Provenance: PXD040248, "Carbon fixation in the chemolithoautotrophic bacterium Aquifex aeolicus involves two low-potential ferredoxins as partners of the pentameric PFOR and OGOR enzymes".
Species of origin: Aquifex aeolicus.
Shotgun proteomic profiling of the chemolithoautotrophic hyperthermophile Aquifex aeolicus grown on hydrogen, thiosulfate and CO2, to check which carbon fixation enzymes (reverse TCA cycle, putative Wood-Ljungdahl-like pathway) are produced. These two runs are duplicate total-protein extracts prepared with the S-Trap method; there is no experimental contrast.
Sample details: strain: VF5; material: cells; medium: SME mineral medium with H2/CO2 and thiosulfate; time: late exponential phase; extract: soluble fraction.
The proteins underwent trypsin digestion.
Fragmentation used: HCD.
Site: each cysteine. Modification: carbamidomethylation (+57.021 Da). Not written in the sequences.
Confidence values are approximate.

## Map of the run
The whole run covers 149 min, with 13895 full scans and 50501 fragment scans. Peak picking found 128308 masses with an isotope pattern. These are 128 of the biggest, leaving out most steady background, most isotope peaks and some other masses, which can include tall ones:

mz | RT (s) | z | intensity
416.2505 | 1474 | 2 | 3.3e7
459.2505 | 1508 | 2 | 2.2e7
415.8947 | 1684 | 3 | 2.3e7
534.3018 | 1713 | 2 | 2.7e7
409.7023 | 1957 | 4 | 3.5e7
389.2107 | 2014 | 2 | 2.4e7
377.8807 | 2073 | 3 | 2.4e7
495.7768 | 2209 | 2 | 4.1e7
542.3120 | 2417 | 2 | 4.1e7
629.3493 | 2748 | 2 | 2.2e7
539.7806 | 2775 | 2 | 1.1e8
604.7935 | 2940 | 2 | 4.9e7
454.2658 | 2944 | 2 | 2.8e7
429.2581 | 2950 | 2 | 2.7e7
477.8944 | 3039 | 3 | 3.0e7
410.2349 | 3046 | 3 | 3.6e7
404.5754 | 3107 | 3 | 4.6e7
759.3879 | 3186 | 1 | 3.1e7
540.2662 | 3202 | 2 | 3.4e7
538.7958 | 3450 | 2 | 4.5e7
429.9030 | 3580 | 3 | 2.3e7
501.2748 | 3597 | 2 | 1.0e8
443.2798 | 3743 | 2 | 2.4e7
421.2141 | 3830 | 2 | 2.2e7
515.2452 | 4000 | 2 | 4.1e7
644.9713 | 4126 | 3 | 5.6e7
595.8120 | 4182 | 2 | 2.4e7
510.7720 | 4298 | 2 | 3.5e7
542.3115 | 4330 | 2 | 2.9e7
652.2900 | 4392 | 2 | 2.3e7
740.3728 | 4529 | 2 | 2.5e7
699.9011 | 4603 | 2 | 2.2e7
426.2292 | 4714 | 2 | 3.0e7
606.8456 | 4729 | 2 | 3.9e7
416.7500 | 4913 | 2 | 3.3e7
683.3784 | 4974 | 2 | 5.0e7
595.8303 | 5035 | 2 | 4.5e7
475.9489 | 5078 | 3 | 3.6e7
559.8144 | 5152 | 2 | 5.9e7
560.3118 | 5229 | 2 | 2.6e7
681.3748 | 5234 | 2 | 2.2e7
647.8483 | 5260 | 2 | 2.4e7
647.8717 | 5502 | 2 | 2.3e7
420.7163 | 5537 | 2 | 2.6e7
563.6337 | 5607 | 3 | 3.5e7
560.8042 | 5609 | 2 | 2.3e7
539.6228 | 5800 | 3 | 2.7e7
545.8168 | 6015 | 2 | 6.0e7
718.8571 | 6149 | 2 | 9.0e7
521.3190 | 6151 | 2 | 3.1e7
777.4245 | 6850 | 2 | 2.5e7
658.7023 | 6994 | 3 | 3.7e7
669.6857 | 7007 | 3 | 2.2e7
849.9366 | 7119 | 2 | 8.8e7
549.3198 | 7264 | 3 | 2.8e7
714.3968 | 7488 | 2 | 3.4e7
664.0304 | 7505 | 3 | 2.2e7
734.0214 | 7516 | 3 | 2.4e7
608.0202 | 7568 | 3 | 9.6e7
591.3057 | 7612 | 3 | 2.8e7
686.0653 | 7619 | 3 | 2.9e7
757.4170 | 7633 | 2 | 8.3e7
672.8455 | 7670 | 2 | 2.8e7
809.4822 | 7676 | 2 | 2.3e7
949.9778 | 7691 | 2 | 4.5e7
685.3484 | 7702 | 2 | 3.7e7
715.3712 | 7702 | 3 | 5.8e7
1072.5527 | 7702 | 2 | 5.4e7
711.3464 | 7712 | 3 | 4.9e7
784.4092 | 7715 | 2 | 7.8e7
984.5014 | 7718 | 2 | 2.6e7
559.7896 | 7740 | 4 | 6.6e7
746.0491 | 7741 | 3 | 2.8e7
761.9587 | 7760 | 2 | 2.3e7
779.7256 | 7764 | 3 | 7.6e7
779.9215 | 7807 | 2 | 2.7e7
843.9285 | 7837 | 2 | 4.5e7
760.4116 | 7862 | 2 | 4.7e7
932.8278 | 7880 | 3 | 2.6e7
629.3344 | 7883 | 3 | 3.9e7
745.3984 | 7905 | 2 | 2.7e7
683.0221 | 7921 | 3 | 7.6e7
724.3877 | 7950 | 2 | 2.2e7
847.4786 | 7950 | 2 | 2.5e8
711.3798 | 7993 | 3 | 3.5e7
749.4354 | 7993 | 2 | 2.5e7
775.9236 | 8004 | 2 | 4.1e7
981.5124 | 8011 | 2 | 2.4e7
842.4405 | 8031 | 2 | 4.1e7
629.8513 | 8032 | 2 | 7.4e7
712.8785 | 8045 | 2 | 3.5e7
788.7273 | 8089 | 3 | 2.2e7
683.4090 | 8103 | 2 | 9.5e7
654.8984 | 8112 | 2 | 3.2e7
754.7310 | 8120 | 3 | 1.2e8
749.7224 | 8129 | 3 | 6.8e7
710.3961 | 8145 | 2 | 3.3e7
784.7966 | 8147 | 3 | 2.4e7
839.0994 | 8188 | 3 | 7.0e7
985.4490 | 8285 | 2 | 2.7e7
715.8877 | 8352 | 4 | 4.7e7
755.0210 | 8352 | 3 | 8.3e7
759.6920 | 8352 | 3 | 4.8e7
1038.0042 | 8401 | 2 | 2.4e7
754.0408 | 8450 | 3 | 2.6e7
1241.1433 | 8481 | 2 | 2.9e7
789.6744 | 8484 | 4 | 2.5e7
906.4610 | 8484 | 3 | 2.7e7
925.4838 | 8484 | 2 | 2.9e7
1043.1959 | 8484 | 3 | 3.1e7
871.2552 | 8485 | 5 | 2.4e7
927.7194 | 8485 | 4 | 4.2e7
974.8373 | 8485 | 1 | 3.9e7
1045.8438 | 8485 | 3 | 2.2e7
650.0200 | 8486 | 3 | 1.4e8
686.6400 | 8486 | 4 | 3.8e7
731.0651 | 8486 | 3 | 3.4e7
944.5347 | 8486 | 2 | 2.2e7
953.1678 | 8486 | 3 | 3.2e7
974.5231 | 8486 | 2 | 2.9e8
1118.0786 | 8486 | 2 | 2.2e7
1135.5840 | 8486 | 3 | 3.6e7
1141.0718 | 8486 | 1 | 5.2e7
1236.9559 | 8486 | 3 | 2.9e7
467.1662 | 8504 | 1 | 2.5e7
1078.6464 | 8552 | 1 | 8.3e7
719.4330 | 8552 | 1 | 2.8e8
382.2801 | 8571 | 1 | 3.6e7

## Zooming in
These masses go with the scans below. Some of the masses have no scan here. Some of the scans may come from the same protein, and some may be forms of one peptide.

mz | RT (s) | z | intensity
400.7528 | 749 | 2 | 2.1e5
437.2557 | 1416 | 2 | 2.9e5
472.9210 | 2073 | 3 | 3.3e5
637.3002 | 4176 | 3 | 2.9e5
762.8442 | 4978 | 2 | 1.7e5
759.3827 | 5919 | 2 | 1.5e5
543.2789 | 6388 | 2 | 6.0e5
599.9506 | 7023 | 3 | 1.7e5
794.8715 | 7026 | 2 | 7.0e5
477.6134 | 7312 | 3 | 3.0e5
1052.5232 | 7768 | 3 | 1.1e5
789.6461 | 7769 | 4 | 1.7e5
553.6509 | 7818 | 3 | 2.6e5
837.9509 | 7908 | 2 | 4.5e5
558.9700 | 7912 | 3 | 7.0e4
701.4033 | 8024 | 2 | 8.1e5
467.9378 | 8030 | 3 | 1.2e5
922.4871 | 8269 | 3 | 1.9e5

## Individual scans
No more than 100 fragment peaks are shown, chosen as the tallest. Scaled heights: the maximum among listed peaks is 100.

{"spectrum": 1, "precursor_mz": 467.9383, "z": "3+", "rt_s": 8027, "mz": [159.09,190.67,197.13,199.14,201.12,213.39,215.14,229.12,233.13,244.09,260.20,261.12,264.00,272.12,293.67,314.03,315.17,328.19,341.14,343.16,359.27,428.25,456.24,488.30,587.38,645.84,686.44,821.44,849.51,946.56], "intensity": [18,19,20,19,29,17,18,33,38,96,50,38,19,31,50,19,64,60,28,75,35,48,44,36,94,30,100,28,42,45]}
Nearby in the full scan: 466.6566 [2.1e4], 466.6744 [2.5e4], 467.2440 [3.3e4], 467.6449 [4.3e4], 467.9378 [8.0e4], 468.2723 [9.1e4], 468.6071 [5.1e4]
Peak assignments: internal VV at 199.14, internal VE-CO at 201.12, internal VE at 229.12, internal PY-CO at 233.13, b3+ at 244.09, y2+ at 260.20, internal PY at 261.12, internal GDV at 272.12, a4+ at 315.17, internal DVI at 328.19, b4+ at 343.16, y3+ at 359.27, a5+ at 428.25, b5+ at 456.24, y4+ at 488.30, y5+ at 587.38, y6+ at 686.44, y7+ at 849.51, y8+ at 946.56
Proposed sequence: AGDVIPYVVEVLK (confidence 99%)
Protein: DNA ligase (ligA, O66880)

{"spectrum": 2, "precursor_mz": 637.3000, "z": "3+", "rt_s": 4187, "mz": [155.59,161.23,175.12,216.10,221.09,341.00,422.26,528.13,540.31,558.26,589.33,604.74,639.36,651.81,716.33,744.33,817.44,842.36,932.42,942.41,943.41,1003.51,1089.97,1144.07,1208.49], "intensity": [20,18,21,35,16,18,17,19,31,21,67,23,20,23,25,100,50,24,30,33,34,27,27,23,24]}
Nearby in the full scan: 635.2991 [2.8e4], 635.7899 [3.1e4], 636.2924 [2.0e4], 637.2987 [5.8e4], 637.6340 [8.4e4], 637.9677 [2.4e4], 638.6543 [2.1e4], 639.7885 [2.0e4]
Peak assignments: internal TN at 216.10, internal YG at 221.09, b6+ at 558.26, y5+ at 589.33, b12++ at 604.74, a8+ at 716.33, b8+ at 744.33, y7+ at 817.44, y9+ at 1003.51, b12+ at 1208.49
Proposed sequence: GATRGDGEYGEDITNNLK (confidence 90%)
Protein: DNA ligase (ligA, O66880)

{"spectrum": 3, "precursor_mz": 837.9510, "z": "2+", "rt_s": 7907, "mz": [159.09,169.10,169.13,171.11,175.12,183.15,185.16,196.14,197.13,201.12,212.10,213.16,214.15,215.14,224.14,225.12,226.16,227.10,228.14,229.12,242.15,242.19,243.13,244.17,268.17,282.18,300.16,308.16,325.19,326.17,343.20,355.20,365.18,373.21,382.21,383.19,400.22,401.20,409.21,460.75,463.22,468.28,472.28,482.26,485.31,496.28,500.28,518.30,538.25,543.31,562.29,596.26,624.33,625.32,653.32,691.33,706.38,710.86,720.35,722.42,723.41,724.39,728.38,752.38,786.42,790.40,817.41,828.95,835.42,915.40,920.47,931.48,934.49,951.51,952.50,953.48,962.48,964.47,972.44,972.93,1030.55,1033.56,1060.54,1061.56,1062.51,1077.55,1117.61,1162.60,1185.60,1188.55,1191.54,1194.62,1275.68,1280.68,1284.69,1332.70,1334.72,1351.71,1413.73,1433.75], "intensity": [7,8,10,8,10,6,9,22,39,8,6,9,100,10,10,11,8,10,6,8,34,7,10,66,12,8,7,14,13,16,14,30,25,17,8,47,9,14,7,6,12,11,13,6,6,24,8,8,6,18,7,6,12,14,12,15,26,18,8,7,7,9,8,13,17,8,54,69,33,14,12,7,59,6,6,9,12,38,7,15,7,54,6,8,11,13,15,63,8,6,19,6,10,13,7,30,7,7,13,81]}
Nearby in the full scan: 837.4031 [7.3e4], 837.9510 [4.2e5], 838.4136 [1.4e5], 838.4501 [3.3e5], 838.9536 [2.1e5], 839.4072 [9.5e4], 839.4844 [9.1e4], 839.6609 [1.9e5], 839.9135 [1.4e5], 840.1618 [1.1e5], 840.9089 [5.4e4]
Peak assignments: internal GL at 171.11, internal IT-H2O at 197.13, internal EV-CO at 201.12, a2+ at 214.15, internal IT at 215.14, b2-H2O+ at 224.14, b2-NH3+ at 225.12, y2-H2O+ at 226.16, internal EP at 227.10, internal EV at 229.12, b2+ at 242.15, internal LE at 243.13, y2+ at 244.17, internal GLE at 300.16, b3-H2O+ at 325.19, b3-NH3+ at 326.17, b3+ at 343.20, y3-H2O+ at 355.20, y3+ at 373.21, b4-H2O+ at 382.21, b4-NH3+ at 383.19, b4+ at 400.22, internal TGLE at 401.20, y7-H2O++ at 409.21, internal VEYA at 463.22, y4+ at 472.28, b5-NH3+ at 496.28, y5+ at 543.31, b6-H2O+ at 624.33, b6-NH3+ at 625.32, y6+ at 706.38, b7-H2O+ at 723.41, b7-NH3+ at 724.39, y7-H2O+ at 817.41, precursor-H2O++ at 828.95, y7+ at 835.42, y8+ at 934.49, b9-H2O+ at 951.51, b9-NH3+ at 952.50, y9+ at 1033.56, y10+ at 1162.60, y11+ at 1275.68, y12+ at 1332.70, b13-H2O+ at 1413.73, y13+ at 1433.75
Proposed sequence: QITGLEVVEYAVEPK (confidence 99%)
Protein: DNA ligase (ligA, O66880)

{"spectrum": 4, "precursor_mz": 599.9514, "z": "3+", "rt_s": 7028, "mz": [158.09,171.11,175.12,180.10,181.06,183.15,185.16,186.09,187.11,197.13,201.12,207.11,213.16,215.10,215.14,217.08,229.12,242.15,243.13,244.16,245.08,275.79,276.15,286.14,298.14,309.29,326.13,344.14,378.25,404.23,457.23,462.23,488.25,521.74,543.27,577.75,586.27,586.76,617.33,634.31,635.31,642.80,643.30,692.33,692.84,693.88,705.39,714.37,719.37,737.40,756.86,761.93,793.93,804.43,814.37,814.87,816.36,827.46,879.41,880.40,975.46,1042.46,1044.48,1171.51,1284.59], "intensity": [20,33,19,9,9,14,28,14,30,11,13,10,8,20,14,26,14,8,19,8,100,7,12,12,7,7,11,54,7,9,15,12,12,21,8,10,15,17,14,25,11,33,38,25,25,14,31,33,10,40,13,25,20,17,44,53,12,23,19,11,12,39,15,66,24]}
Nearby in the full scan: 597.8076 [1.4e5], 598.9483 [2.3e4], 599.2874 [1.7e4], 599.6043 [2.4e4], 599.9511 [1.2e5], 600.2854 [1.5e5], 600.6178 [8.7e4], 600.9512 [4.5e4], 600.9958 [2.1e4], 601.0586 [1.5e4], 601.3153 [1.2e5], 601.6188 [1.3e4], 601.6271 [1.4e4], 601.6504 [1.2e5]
Peak assignments: b2+ at 171.11, y2+ at 276.15, b3+ at 286.14, internal DEV-H2O at 326.13, internal DEV at 344.14, internal IDEV at 457.23, y3+ at 462.23, y7++ at 521.74, y9++ at 642.80, y9++ iso1 at 643.30, y10++ at 692.33, y10++ iso1 at 692.84, y5+ at 719.37, y11++ at 756.86, y12++ at 814.37, y12++ iso1 at 814.87, y6+ at 879.41, y7+ at 1042.46, y8+ at 1171.51, y9+ at 1284.59
Proposed sequence: GIDEVIEYCKEWEK (confidence 99%)
Protein: DNA ligase (ligA, O66880)

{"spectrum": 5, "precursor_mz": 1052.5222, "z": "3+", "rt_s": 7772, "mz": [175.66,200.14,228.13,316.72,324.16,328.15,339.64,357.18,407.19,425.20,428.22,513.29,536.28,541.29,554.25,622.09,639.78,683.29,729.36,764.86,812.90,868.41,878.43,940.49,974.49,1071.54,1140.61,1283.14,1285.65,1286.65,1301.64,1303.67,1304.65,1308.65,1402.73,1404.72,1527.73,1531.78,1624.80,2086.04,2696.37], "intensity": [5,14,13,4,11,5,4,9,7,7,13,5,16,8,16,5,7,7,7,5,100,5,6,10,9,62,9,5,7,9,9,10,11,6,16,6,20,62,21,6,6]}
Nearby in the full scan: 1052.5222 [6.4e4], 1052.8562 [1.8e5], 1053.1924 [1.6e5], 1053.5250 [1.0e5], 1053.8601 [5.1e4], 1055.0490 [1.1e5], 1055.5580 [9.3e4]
Peak assignments: a2+ at 200.14, b2+ at 228.13, internal EPP at 324.16, internal PET at 328.15, b3+ at 357.18, internal PPET at 425.20, b4+ at 428.22, y9++ at 536.28, b5+ at 541.29, internal PPETE at 554.25, y14++ at 812.90, y15-H2O++ at 868.41, b8+ at 940.49, y8+ at 974.49, y9+ at 1071.54, b10+ at 1140.61, b11-H2O+ at 1285.65, b11-NH3+ at 1286.65, y11+ at 1301.64, b11+ at 1303.67, b12+ at 1402.73, y13+ at 1527.73, b13+ at 1531.78, y14+ at 1624.80
Proposed sequence: NLEAIVYHLSYVEPPETEPPTHYESLK (confidence 99%)
Protein: DNA ligase (ligA, O66880)

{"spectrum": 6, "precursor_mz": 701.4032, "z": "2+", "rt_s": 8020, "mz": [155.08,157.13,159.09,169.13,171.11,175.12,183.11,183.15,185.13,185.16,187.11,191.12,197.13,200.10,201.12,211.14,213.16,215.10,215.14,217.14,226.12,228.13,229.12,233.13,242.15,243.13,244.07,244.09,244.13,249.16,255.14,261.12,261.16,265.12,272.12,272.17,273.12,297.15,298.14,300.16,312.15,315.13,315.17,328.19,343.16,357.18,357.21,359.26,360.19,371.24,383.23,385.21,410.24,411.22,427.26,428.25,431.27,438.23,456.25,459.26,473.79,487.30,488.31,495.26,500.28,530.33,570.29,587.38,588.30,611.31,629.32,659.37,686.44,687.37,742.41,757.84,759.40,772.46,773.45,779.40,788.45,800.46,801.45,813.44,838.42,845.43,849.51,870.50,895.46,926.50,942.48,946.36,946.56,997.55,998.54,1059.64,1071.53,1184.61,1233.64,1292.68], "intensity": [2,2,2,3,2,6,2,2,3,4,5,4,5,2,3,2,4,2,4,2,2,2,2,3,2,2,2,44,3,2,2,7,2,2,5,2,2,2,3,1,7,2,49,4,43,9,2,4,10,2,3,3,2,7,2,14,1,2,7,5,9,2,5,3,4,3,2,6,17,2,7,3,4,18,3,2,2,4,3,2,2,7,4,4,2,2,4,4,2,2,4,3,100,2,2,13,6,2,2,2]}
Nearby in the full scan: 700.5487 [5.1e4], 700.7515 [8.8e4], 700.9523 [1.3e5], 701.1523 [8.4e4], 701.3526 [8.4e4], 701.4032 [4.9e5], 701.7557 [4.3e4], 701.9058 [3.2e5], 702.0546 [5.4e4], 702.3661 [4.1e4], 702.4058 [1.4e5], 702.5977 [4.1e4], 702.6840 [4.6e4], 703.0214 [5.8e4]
The same neutral mass as scan 1, at another charge and at about the same time. The peaks in common include scan 1's b4+, b5+, y3+, y4+, y5+, y6+, y7+ and y8+.
Peak assignments: internal IP-CO at 183.15, internal VI-CO at 185.16, internal DV-CO at 187.11, internal VE-CO at 201.12, internal IP at 211.14, internal VI at 213.16, internal DV at 215.10, internal VE at 229.12, internal PY-CO at 233.13, b3+ at 244.09, internal PY at 261.12, internal GDV at 272.12, a4+ at 315.17, internal DVI at 328.19, b4+ at 343.16, y3+ at 359.26, internal PYV at 360.19, internal GDVI at 385.21, internal VVEV at 427.26, a5+ at 428.25, b5-H2O+ at 438.23, b5+ at 456.25, internal PYVV at 459.26, y8++ at 473.79, y4+ at 488.31, y9++ at 530.33, y5+ at 587.38, internal PYVVE at 588.30, y6+ at 686.44, internal PYVVEV at 687.37, y7+ at 849.51, y8+ at 946.56, y9+ at 1059.64
Proposed sequence: AGDVIPYVVEVLK (confidence 99%)
Protein: DNA ligase (ligA, O66880)

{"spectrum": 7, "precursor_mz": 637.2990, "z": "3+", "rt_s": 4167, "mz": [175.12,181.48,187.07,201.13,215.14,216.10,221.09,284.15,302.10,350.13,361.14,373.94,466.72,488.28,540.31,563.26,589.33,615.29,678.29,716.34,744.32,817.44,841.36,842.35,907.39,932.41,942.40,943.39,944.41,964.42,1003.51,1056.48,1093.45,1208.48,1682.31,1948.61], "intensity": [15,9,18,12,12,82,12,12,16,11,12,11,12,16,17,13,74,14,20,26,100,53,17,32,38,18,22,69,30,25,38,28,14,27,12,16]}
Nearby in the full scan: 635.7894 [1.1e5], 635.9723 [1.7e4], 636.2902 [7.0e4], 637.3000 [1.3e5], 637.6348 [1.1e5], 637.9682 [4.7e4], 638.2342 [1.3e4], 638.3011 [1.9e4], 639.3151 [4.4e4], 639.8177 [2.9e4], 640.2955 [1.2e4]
Same precursor as scan 2 and at about the same time. The peaks in common include that scan's b8+, b12+, y5+, y7+ and y9+.
Peak assignments: internal GE at 187.07, internal IT at 215.14, internal TN at 216.10, internal YG at 221.09, internal DGE at 302.10, internal GEY at 350.13, y4+ at 488.28, y5+ at 589.33, b7+ at 615.29, b8+ at 744.32, y7+ at 817.44, b9+ at 907.39, b10+ at 964.42, y9+ at 1003.51, b11+ at 1093.45, b12+ at 1208.48
Proposed sequence: GATRGDGEYGEDITNNLK (confidence 90%)
Protein: DNA ligase (ligA, O66880)

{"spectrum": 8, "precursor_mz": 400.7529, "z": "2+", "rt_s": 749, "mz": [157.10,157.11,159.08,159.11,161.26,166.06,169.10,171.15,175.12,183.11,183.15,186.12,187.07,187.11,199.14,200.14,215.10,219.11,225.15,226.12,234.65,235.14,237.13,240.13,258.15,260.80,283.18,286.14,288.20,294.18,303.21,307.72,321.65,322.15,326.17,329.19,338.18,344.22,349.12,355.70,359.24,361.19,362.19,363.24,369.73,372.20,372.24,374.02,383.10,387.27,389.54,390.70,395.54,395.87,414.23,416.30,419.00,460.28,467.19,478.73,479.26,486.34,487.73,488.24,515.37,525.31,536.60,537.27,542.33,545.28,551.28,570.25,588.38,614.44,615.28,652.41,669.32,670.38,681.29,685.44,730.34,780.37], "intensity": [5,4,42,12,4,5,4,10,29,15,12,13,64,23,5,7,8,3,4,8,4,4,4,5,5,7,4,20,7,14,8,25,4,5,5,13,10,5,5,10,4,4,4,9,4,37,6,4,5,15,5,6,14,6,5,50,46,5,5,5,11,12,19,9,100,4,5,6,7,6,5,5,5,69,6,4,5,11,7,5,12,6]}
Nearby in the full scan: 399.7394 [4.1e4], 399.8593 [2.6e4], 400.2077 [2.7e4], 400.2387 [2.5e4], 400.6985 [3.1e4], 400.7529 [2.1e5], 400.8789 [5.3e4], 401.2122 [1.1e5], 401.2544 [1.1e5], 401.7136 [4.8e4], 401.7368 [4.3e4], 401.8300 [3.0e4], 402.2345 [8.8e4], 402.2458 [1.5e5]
Peak assignments: a2+ at 159.08, b2+ at 187.07, a3+ at 258.15, b3+ at 286.14, y2+ at 303.21, y5++ at 307.72, y6-H2O++ at 363.24, y6++ at 372.24, y3+ at 416.30, y4+ at 515.37, y5+ at 614.44
Proposed sequence: GEVVIRK (confidence 70%)
Protein: DNA ligase (ligA, O66880), if the peptide is right

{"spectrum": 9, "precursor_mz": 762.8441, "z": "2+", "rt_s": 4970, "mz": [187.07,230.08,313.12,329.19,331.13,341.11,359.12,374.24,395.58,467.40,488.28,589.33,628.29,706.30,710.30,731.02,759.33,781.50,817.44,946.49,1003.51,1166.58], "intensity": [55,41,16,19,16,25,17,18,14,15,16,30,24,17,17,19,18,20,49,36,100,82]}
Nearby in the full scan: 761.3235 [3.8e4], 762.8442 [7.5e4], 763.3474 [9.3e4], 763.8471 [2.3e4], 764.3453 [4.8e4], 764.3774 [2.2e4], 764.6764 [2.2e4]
Against scan 7, the neutral mass is about 385.20 Da lighter. The peaks in common include that scan's y4+, y5+, y7+ and y9+. Moved by the same mass: that scan's b8+ to 359.12 (b4+ here).
Peak assignments: internal GE at 187.07, b3+ at 230.08, a4+ at 331.13, b4-H2O+ at 341.11, b4+ at 359.12, y3+ at 374.24, y4+ at 488.28, y5+ at 589.33, y7+ at 817.44, y8+ at 946.49, y9+ at 1003.51, y10+ at 1166.58
Proposed sequence: GDGEYGEDITNNLK (confidence 99%)
Protein: DNA ligase (ligA, O66880)

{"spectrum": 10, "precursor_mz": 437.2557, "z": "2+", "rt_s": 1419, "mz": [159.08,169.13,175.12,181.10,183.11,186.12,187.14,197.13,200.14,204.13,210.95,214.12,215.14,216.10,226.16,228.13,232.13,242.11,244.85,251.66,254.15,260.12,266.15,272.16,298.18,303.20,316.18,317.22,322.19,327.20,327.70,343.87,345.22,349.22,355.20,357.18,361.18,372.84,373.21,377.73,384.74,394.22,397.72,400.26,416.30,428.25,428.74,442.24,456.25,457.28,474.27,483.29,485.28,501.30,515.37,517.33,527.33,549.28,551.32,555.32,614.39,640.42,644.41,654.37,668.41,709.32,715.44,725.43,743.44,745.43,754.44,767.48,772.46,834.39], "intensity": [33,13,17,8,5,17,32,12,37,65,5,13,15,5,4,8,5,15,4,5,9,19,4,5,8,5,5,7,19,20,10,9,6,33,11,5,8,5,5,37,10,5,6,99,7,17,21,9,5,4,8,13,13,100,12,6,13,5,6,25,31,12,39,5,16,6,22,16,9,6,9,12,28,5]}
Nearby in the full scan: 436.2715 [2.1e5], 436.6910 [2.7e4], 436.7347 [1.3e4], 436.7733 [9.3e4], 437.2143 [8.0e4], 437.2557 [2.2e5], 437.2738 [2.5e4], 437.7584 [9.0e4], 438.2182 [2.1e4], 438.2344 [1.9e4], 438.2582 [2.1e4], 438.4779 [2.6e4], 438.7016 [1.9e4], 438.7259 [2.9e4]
Peak assignments: b2+ at 159.08, internal PV-CO at 169.13, y2-H2O+ at 186.12, internal TI-CO at 187.14, internal PV at 197.13, y2+ at 204.13, internal TI at 215.14, a3+ at 232.13, b3-H2O+ at 242.11, internal PVG at 254.15, b3+ at 260.12, internal GTI at 272.16, internal TPV at 298.18, y3+ at 303.20, internal TIT at 316.18, a4+ at 345.22, y7-H2O++ at 349.22, b4-H2O+ at 355.20, b4+ at 373.21, y8-H2O++ at 377.73, y4+ at 400.26, precursor-H2O++ at 428.25, precursor-NH3++ at 428.74, b5-H2O+ at 456.25, y5-H2O+ at 483.29, y5+ at 501.30, y6+ at 614.39, y7+ at 715.44, y8-H2O+ at 754.44, y8+ at 772.46
Proposed sequence: TGTITPVGK (confidence 99%)
Protein: DNA ligase (ligA, O66880)

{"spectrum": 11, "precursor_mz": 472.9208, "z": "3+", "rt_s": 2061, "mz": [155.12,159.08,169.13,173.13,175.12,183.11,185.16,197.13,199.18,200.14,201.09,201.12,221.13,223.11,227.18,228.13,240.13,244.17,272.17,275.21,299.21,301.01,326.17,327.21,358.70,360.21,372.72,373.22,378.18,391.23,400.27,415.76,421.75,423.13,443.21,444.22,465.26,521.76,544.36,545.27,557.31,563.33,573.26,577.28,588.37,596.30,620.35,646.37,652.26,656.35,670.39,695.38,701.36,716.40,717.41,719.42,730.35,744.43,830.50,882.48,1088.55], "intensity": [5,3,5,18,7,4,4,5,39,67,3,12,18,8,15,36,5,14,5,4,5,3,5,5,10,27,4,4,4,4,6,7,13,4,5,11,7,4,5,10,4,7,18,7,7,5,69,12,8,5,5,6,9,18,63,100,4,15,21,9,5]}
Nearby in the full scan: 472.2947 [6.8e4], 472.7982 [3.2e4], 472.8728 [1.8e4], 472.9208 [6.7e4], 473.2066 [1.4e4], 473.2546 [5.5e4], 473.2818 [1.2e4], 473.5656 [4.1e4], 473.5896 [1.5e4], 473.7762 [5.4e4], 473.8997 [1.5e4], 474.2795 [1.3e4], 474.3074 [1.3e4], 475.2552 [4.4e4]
Peak assignments: y2+ at 244.17, y6++ at 358.70, y3-H2O+ at 373.22, y3+ at 391.23, b4+ at 444.22, a5+ at 545.27, b5+ at 573.26, b6+ at 701.36, y6+ at 716.40
Proposed sequence: RTGEEKPVEFPK (confidence 80%)
Protein: DNA ligase (ligA, O66880), if the peptide is right

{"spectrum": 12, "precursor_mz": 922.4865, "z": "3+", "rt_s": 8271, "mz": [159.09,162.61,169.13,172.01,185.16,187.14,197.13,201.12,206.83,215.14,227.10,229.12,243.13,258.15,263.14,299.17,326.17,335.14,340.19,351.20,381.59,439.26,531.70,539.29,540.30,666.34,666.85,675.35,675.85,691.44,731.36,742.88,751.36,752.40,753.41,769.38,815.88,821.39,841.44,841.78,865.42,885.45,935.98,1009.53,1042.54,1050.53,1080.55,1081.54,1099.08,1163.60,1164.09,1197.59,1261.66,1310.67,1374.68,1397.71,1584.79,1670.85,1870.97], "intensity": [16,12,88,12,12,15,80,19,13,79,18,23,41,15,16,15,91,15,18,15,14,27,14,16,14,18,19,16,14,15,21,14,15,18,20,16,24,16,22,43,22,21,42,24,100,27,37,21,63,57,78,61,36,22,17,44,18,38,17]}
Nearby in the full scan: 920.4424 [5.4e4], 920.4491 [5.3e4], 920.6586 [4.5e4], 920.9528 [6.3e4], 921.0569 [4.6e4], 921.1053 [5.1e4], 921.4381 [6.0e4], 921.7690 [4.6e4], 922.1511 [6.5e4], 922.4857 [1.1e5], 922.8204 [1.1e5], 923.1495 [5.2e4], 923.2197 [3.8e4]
Peak assignments: internal PV-CO at 169.13, internal PV at 197.13, internal VT at 201.12, a2+ at 215.14, internal EP at 227.10, internal VE at 229.12, b2+ at 243.13, y2-H2O+ at 258.15, internal EPV at 326.17, b3+ at 340.19, b4+ at 439.26, y15++ at 885.45, y16++ at 935.98, y19++ at 1042.54, y8+ at 1050.53, y20++ at 1099.08, y21++ at 1163.60, y9+ at 1197.59, y23++ at 1261.66, y10+ at 1310.67, y11+ at 1397.71, y14+ at 1670.85, y16+ at 1870.97
Proposed sequence: LEPVELGGVTVSSVSLFNEDFIREK picked at isotope +1 (confidence 99%)
Protein: DNA ligase (ligA, O66880)

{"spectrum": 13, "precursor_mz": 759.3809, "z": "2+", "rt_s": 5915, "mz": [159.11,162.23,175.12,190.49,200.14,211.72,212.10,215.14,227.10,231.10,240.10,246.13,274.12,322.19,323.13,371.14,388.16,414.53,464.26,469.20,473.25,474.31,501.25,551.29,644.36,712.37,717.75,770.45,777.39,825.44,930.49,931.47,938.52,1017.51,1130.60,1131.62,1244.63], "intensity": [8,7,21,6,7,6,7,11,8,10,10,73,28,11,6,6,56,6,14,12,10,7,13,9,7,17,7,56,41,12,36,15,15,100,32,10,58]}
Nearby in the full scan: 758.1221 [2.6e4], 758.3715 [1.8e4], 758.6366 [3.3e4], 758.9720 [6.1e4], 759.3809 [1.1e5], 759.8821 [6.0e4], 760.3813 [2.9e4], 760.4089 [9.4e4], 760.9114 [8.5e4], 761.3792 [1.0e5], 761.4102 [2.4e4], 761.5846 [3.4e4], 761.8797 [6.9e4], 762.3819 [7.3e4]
Peak assignments: y1+ at 175.12, a2+ at 246.13, b2+ at 274.12, b3-NH3+ at 371.14, b3+ at 388.16, a4+ at 473.25, y4+ at 474.31, b4+ at 501.25, y7+ at 770.45, y8+ at 930.49, y9+ at 1017.51, y10+ at 1130.60, y11+ at 1244.63
Proposed sequence: CINISCPAQSVLR (confidence 99%)
Protein: DNA ligase (ligA, O66880)

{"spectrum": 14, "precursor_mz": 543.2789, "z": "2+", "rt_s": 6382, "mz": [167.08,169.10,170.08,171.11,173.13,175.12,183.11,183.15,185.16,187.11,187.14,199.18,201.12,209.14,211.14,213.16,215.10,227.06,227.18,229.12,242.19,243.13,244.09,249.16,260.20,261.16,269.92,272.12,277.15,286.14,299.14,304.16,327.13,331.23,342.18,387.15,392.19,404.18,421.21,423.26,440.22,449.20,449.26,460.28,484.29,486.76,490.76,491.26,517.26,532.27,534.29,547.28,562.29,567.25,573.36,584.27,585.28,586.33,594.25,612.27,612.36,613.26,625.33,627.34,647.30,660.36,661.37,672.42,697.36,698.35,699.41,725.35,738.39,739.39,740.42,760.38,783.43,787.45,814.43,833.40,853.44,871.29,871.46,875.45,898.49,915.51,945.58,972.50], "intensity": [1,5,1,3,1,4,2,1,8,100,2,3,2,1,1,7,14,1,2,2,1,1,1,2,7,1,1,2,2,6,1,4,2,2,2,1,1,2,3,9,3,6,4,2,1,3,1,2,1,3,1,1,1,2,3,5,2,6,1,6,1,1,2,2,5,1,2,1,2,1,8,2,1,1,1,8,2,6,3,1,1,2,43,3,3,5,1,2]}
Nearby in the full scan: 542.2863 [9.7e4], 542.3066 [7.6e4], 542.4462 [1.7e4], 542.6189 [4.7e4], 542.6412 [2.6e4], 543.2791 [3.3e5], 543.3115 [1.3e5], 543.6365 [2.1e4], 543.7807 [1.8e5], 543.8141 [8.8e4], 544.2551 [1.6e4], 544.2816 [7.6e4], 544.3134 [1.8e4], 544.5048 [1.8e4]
Peak assignments: a2+ at 187.11, internal DL-CO at 201.12, b2+ at 215.10, internal DL at 229.12, y2-H2O+ at 242.19, internal LY-CO at 249.16, y2+ at 260.20, b3+ at 272.12, internal LY at 277.15, internal GDL at 286.14, internal YY-CO at 299.14, internal YY at 327.13, b4+ at 387.15, y3+ at 423.26, internal LYY at 440.22, internal GDLY at 449.20, y4+ at 586.33, y5+ at 699.41, y6+ at 814.43, y7-H2O+ at 853.44, y7+ at 871.46
Proposed sequence: DVGDLYYLK (confidence 99%)
Protein: DNA ligase (ligA, O66880)

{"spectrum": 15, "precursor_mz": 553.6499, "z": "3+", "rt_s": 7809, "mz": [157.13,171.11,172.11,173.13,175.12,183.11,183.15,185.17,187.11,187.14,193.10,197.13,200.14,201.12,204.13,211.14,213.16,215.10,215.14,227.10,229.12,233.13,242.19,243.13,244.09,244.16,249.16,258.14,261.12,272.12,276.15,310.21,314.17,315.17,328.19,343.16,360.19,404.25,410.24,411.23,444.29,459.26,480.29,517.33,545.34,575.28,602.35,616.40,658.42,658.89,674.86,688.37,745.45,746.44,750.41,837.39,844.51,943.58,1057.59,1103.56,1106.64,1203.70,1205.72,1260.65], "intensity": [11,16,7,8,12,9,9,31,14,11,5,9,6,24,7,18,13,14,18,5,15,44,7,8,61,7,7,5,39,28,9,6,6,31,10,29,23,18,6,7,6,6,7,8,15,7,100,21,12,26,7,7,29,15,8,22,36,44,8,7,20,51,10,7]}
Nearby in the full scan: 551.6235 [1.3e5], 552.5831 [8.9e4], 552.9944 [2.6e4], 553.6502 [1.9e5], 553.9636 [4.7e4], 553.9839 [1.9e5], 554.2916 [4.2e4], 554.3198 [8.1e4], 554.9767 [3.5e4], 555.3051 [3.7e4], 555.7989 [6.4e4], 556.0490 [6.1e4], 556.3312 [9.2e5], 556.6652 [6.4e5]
Relative to scan 1, this peptide measures about 257.13 Da heavier. Shared peaks include that scan's b3+ and b4+. Moved by the same mass: scan 1's y2+ to 517.33 (y4+ here), y3+ to 616.40 (y5+ here), y4+ to 745.45 (y6+ here), y5+ to 844.51 (y7+ here), y6+ to 943.58 (y8+ here).
Peak assignments: internal IP-CO at 183.15, internal VI-CO at 185.17, internal DV-CO at 187.11, internal VE-CO at 201.12, internal IP at 211.14, internal VI at 213.16, internal DV at 215.10, internal VE at 229.12, internal PY-CO at 233.13, internal LK at 242.19, b3+ at 244.09, y2-H2O+ at 258.14, internal PY at 261.12, internal GDV at 272.12, y2+ at 276.15, internal VIP at 310.21, a4+ at 315.17, internal DVI at 328.19, b4+ at 343.16, internal PYV at 360.19, y3+ at 404.25, internal PYVV at 459.26, y4+ at 517.33, y10++ at 602.35, y5+ at 616.40, y11++ at 658.89, y6+ at 745.45, y7+ at 844.51, y8+ at 943.58, y9+ at 1106.64, y10+ at 1203.70
Proposed sequence: AGDVIPYVVEVLKEK (confidence 99%)
Protein: DNA ligase (ligA, O66880)

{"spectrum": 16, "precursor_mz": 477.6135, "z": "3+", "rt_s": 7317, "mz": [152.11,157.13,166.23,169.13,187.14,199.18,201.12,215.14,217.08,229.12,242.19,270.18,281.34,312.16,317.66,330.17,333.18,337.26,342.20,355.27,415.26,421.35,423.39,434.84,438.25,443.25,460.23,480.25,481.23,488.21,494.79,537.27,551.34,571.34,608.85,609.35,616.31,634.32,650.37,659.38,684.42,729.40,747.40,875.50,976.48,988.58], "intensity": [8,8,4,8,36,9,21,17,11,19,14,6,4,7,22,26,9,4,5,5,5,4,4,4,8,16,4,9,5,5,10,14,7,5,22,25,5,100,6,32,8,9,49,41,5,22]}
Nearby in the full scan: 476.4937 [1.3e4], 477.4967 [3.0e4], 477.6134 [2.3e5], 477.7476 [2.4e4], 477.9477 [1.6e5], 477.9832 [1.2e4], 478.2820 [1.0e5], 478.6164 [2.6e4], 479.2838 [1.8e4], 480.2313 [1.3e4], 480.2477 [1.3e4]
Peak assignments: a2+ at 187.14, internal DI-CO at 201.12, b2+ at 215.14, internal TD at 217.08, internal DI at 229.12, internal LK at 242.19, b3-H2O+ at 312.16, y6++ at 317.66, b3+ at 330.17, y3+ at 333.18, internal DIL at 342.20, internal ILK at 355.27, a4+ at 415.26, y8++ at 438.25, b4+ at 443.25, y4+ at 480.25, internal PGFGE at 488.21, y9++ at 494.79, y5+ at 537.27, y10++ at 551.34, y11++ at 608.85, y11++ iso1 at 609.35, y6-H2O+ at 616.31, y6+ at 634.32, y12-H2O++ at 650.37, y12++ at 659.38, b6+ at 684.42, y7-H2O+ at 729.40, y7+ at 747.40, y8+ at 875.50, y9+ at 988.58
Proposed sequence: LTDILKLPGFGEK (confidence 99%)
Protein: DNA ligase (ligA, O66880)

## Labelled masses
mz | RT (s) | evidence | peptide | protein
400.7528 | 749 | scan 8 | GEVVIRK (uncertain) | ligA, if the peptide is right
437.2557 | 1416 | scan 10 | TGTITPVGK | ligA
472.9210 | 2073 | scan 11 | RTGEEKPVEFPK (uncertain) | ligA, if the peptide is right
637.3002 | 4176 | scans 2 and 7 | GATRGDGEYGEDITNNLK | ligA
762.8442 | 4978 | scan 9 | GDGEYGEDITNNLK | ligA
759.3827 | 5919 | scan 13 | CINISCPAQSVLR | ligA
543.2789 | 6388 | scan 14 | DVGDLYYLK | ligA
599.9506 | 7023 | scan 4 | GIDEVIEYCKEWEK | ligA
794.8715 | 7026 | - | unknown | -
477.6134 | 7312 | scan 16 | LTDILKLPGFGEK | ligA
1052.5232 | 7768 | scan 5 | NLEAIVYHLSYVEPPETEPPTHYESLK | ligA
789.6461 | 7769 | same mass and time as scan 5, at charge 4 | NLEAIVYHLSYVEPPETEPPTHYESLK | ligA
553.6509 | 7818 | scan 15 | AGDVIPYVVEVLKEK | ligA
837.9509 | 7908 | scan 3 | QITGLEVVEYAVEPK | ligA
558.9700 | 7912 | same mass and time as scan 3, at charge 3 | QITGLEVVEYAVEPK | ligA
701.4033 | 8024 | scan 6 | AGDVIPYVVEVLK | ligA
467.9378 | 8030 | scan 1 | AGDVIPYVVEVLK | ligA
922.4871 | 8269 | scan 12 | LEPVELGGVTVSSVSLFNEDFIREK picked at isotope +1 | ligA

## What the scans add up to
- Scans 1, 2, 3, 4, 5, 6, 7, 9, 10, 12, 13, 14, 15 and 16: 12 peptides of DNA ligase (ligA, O66880). These scans cover residues 128-142, 160-177, 247-273, 292-305, 364-397, 410-424, 456-468 and 499-520 of its 720 residues. Scans 8 and 11 may belong here too.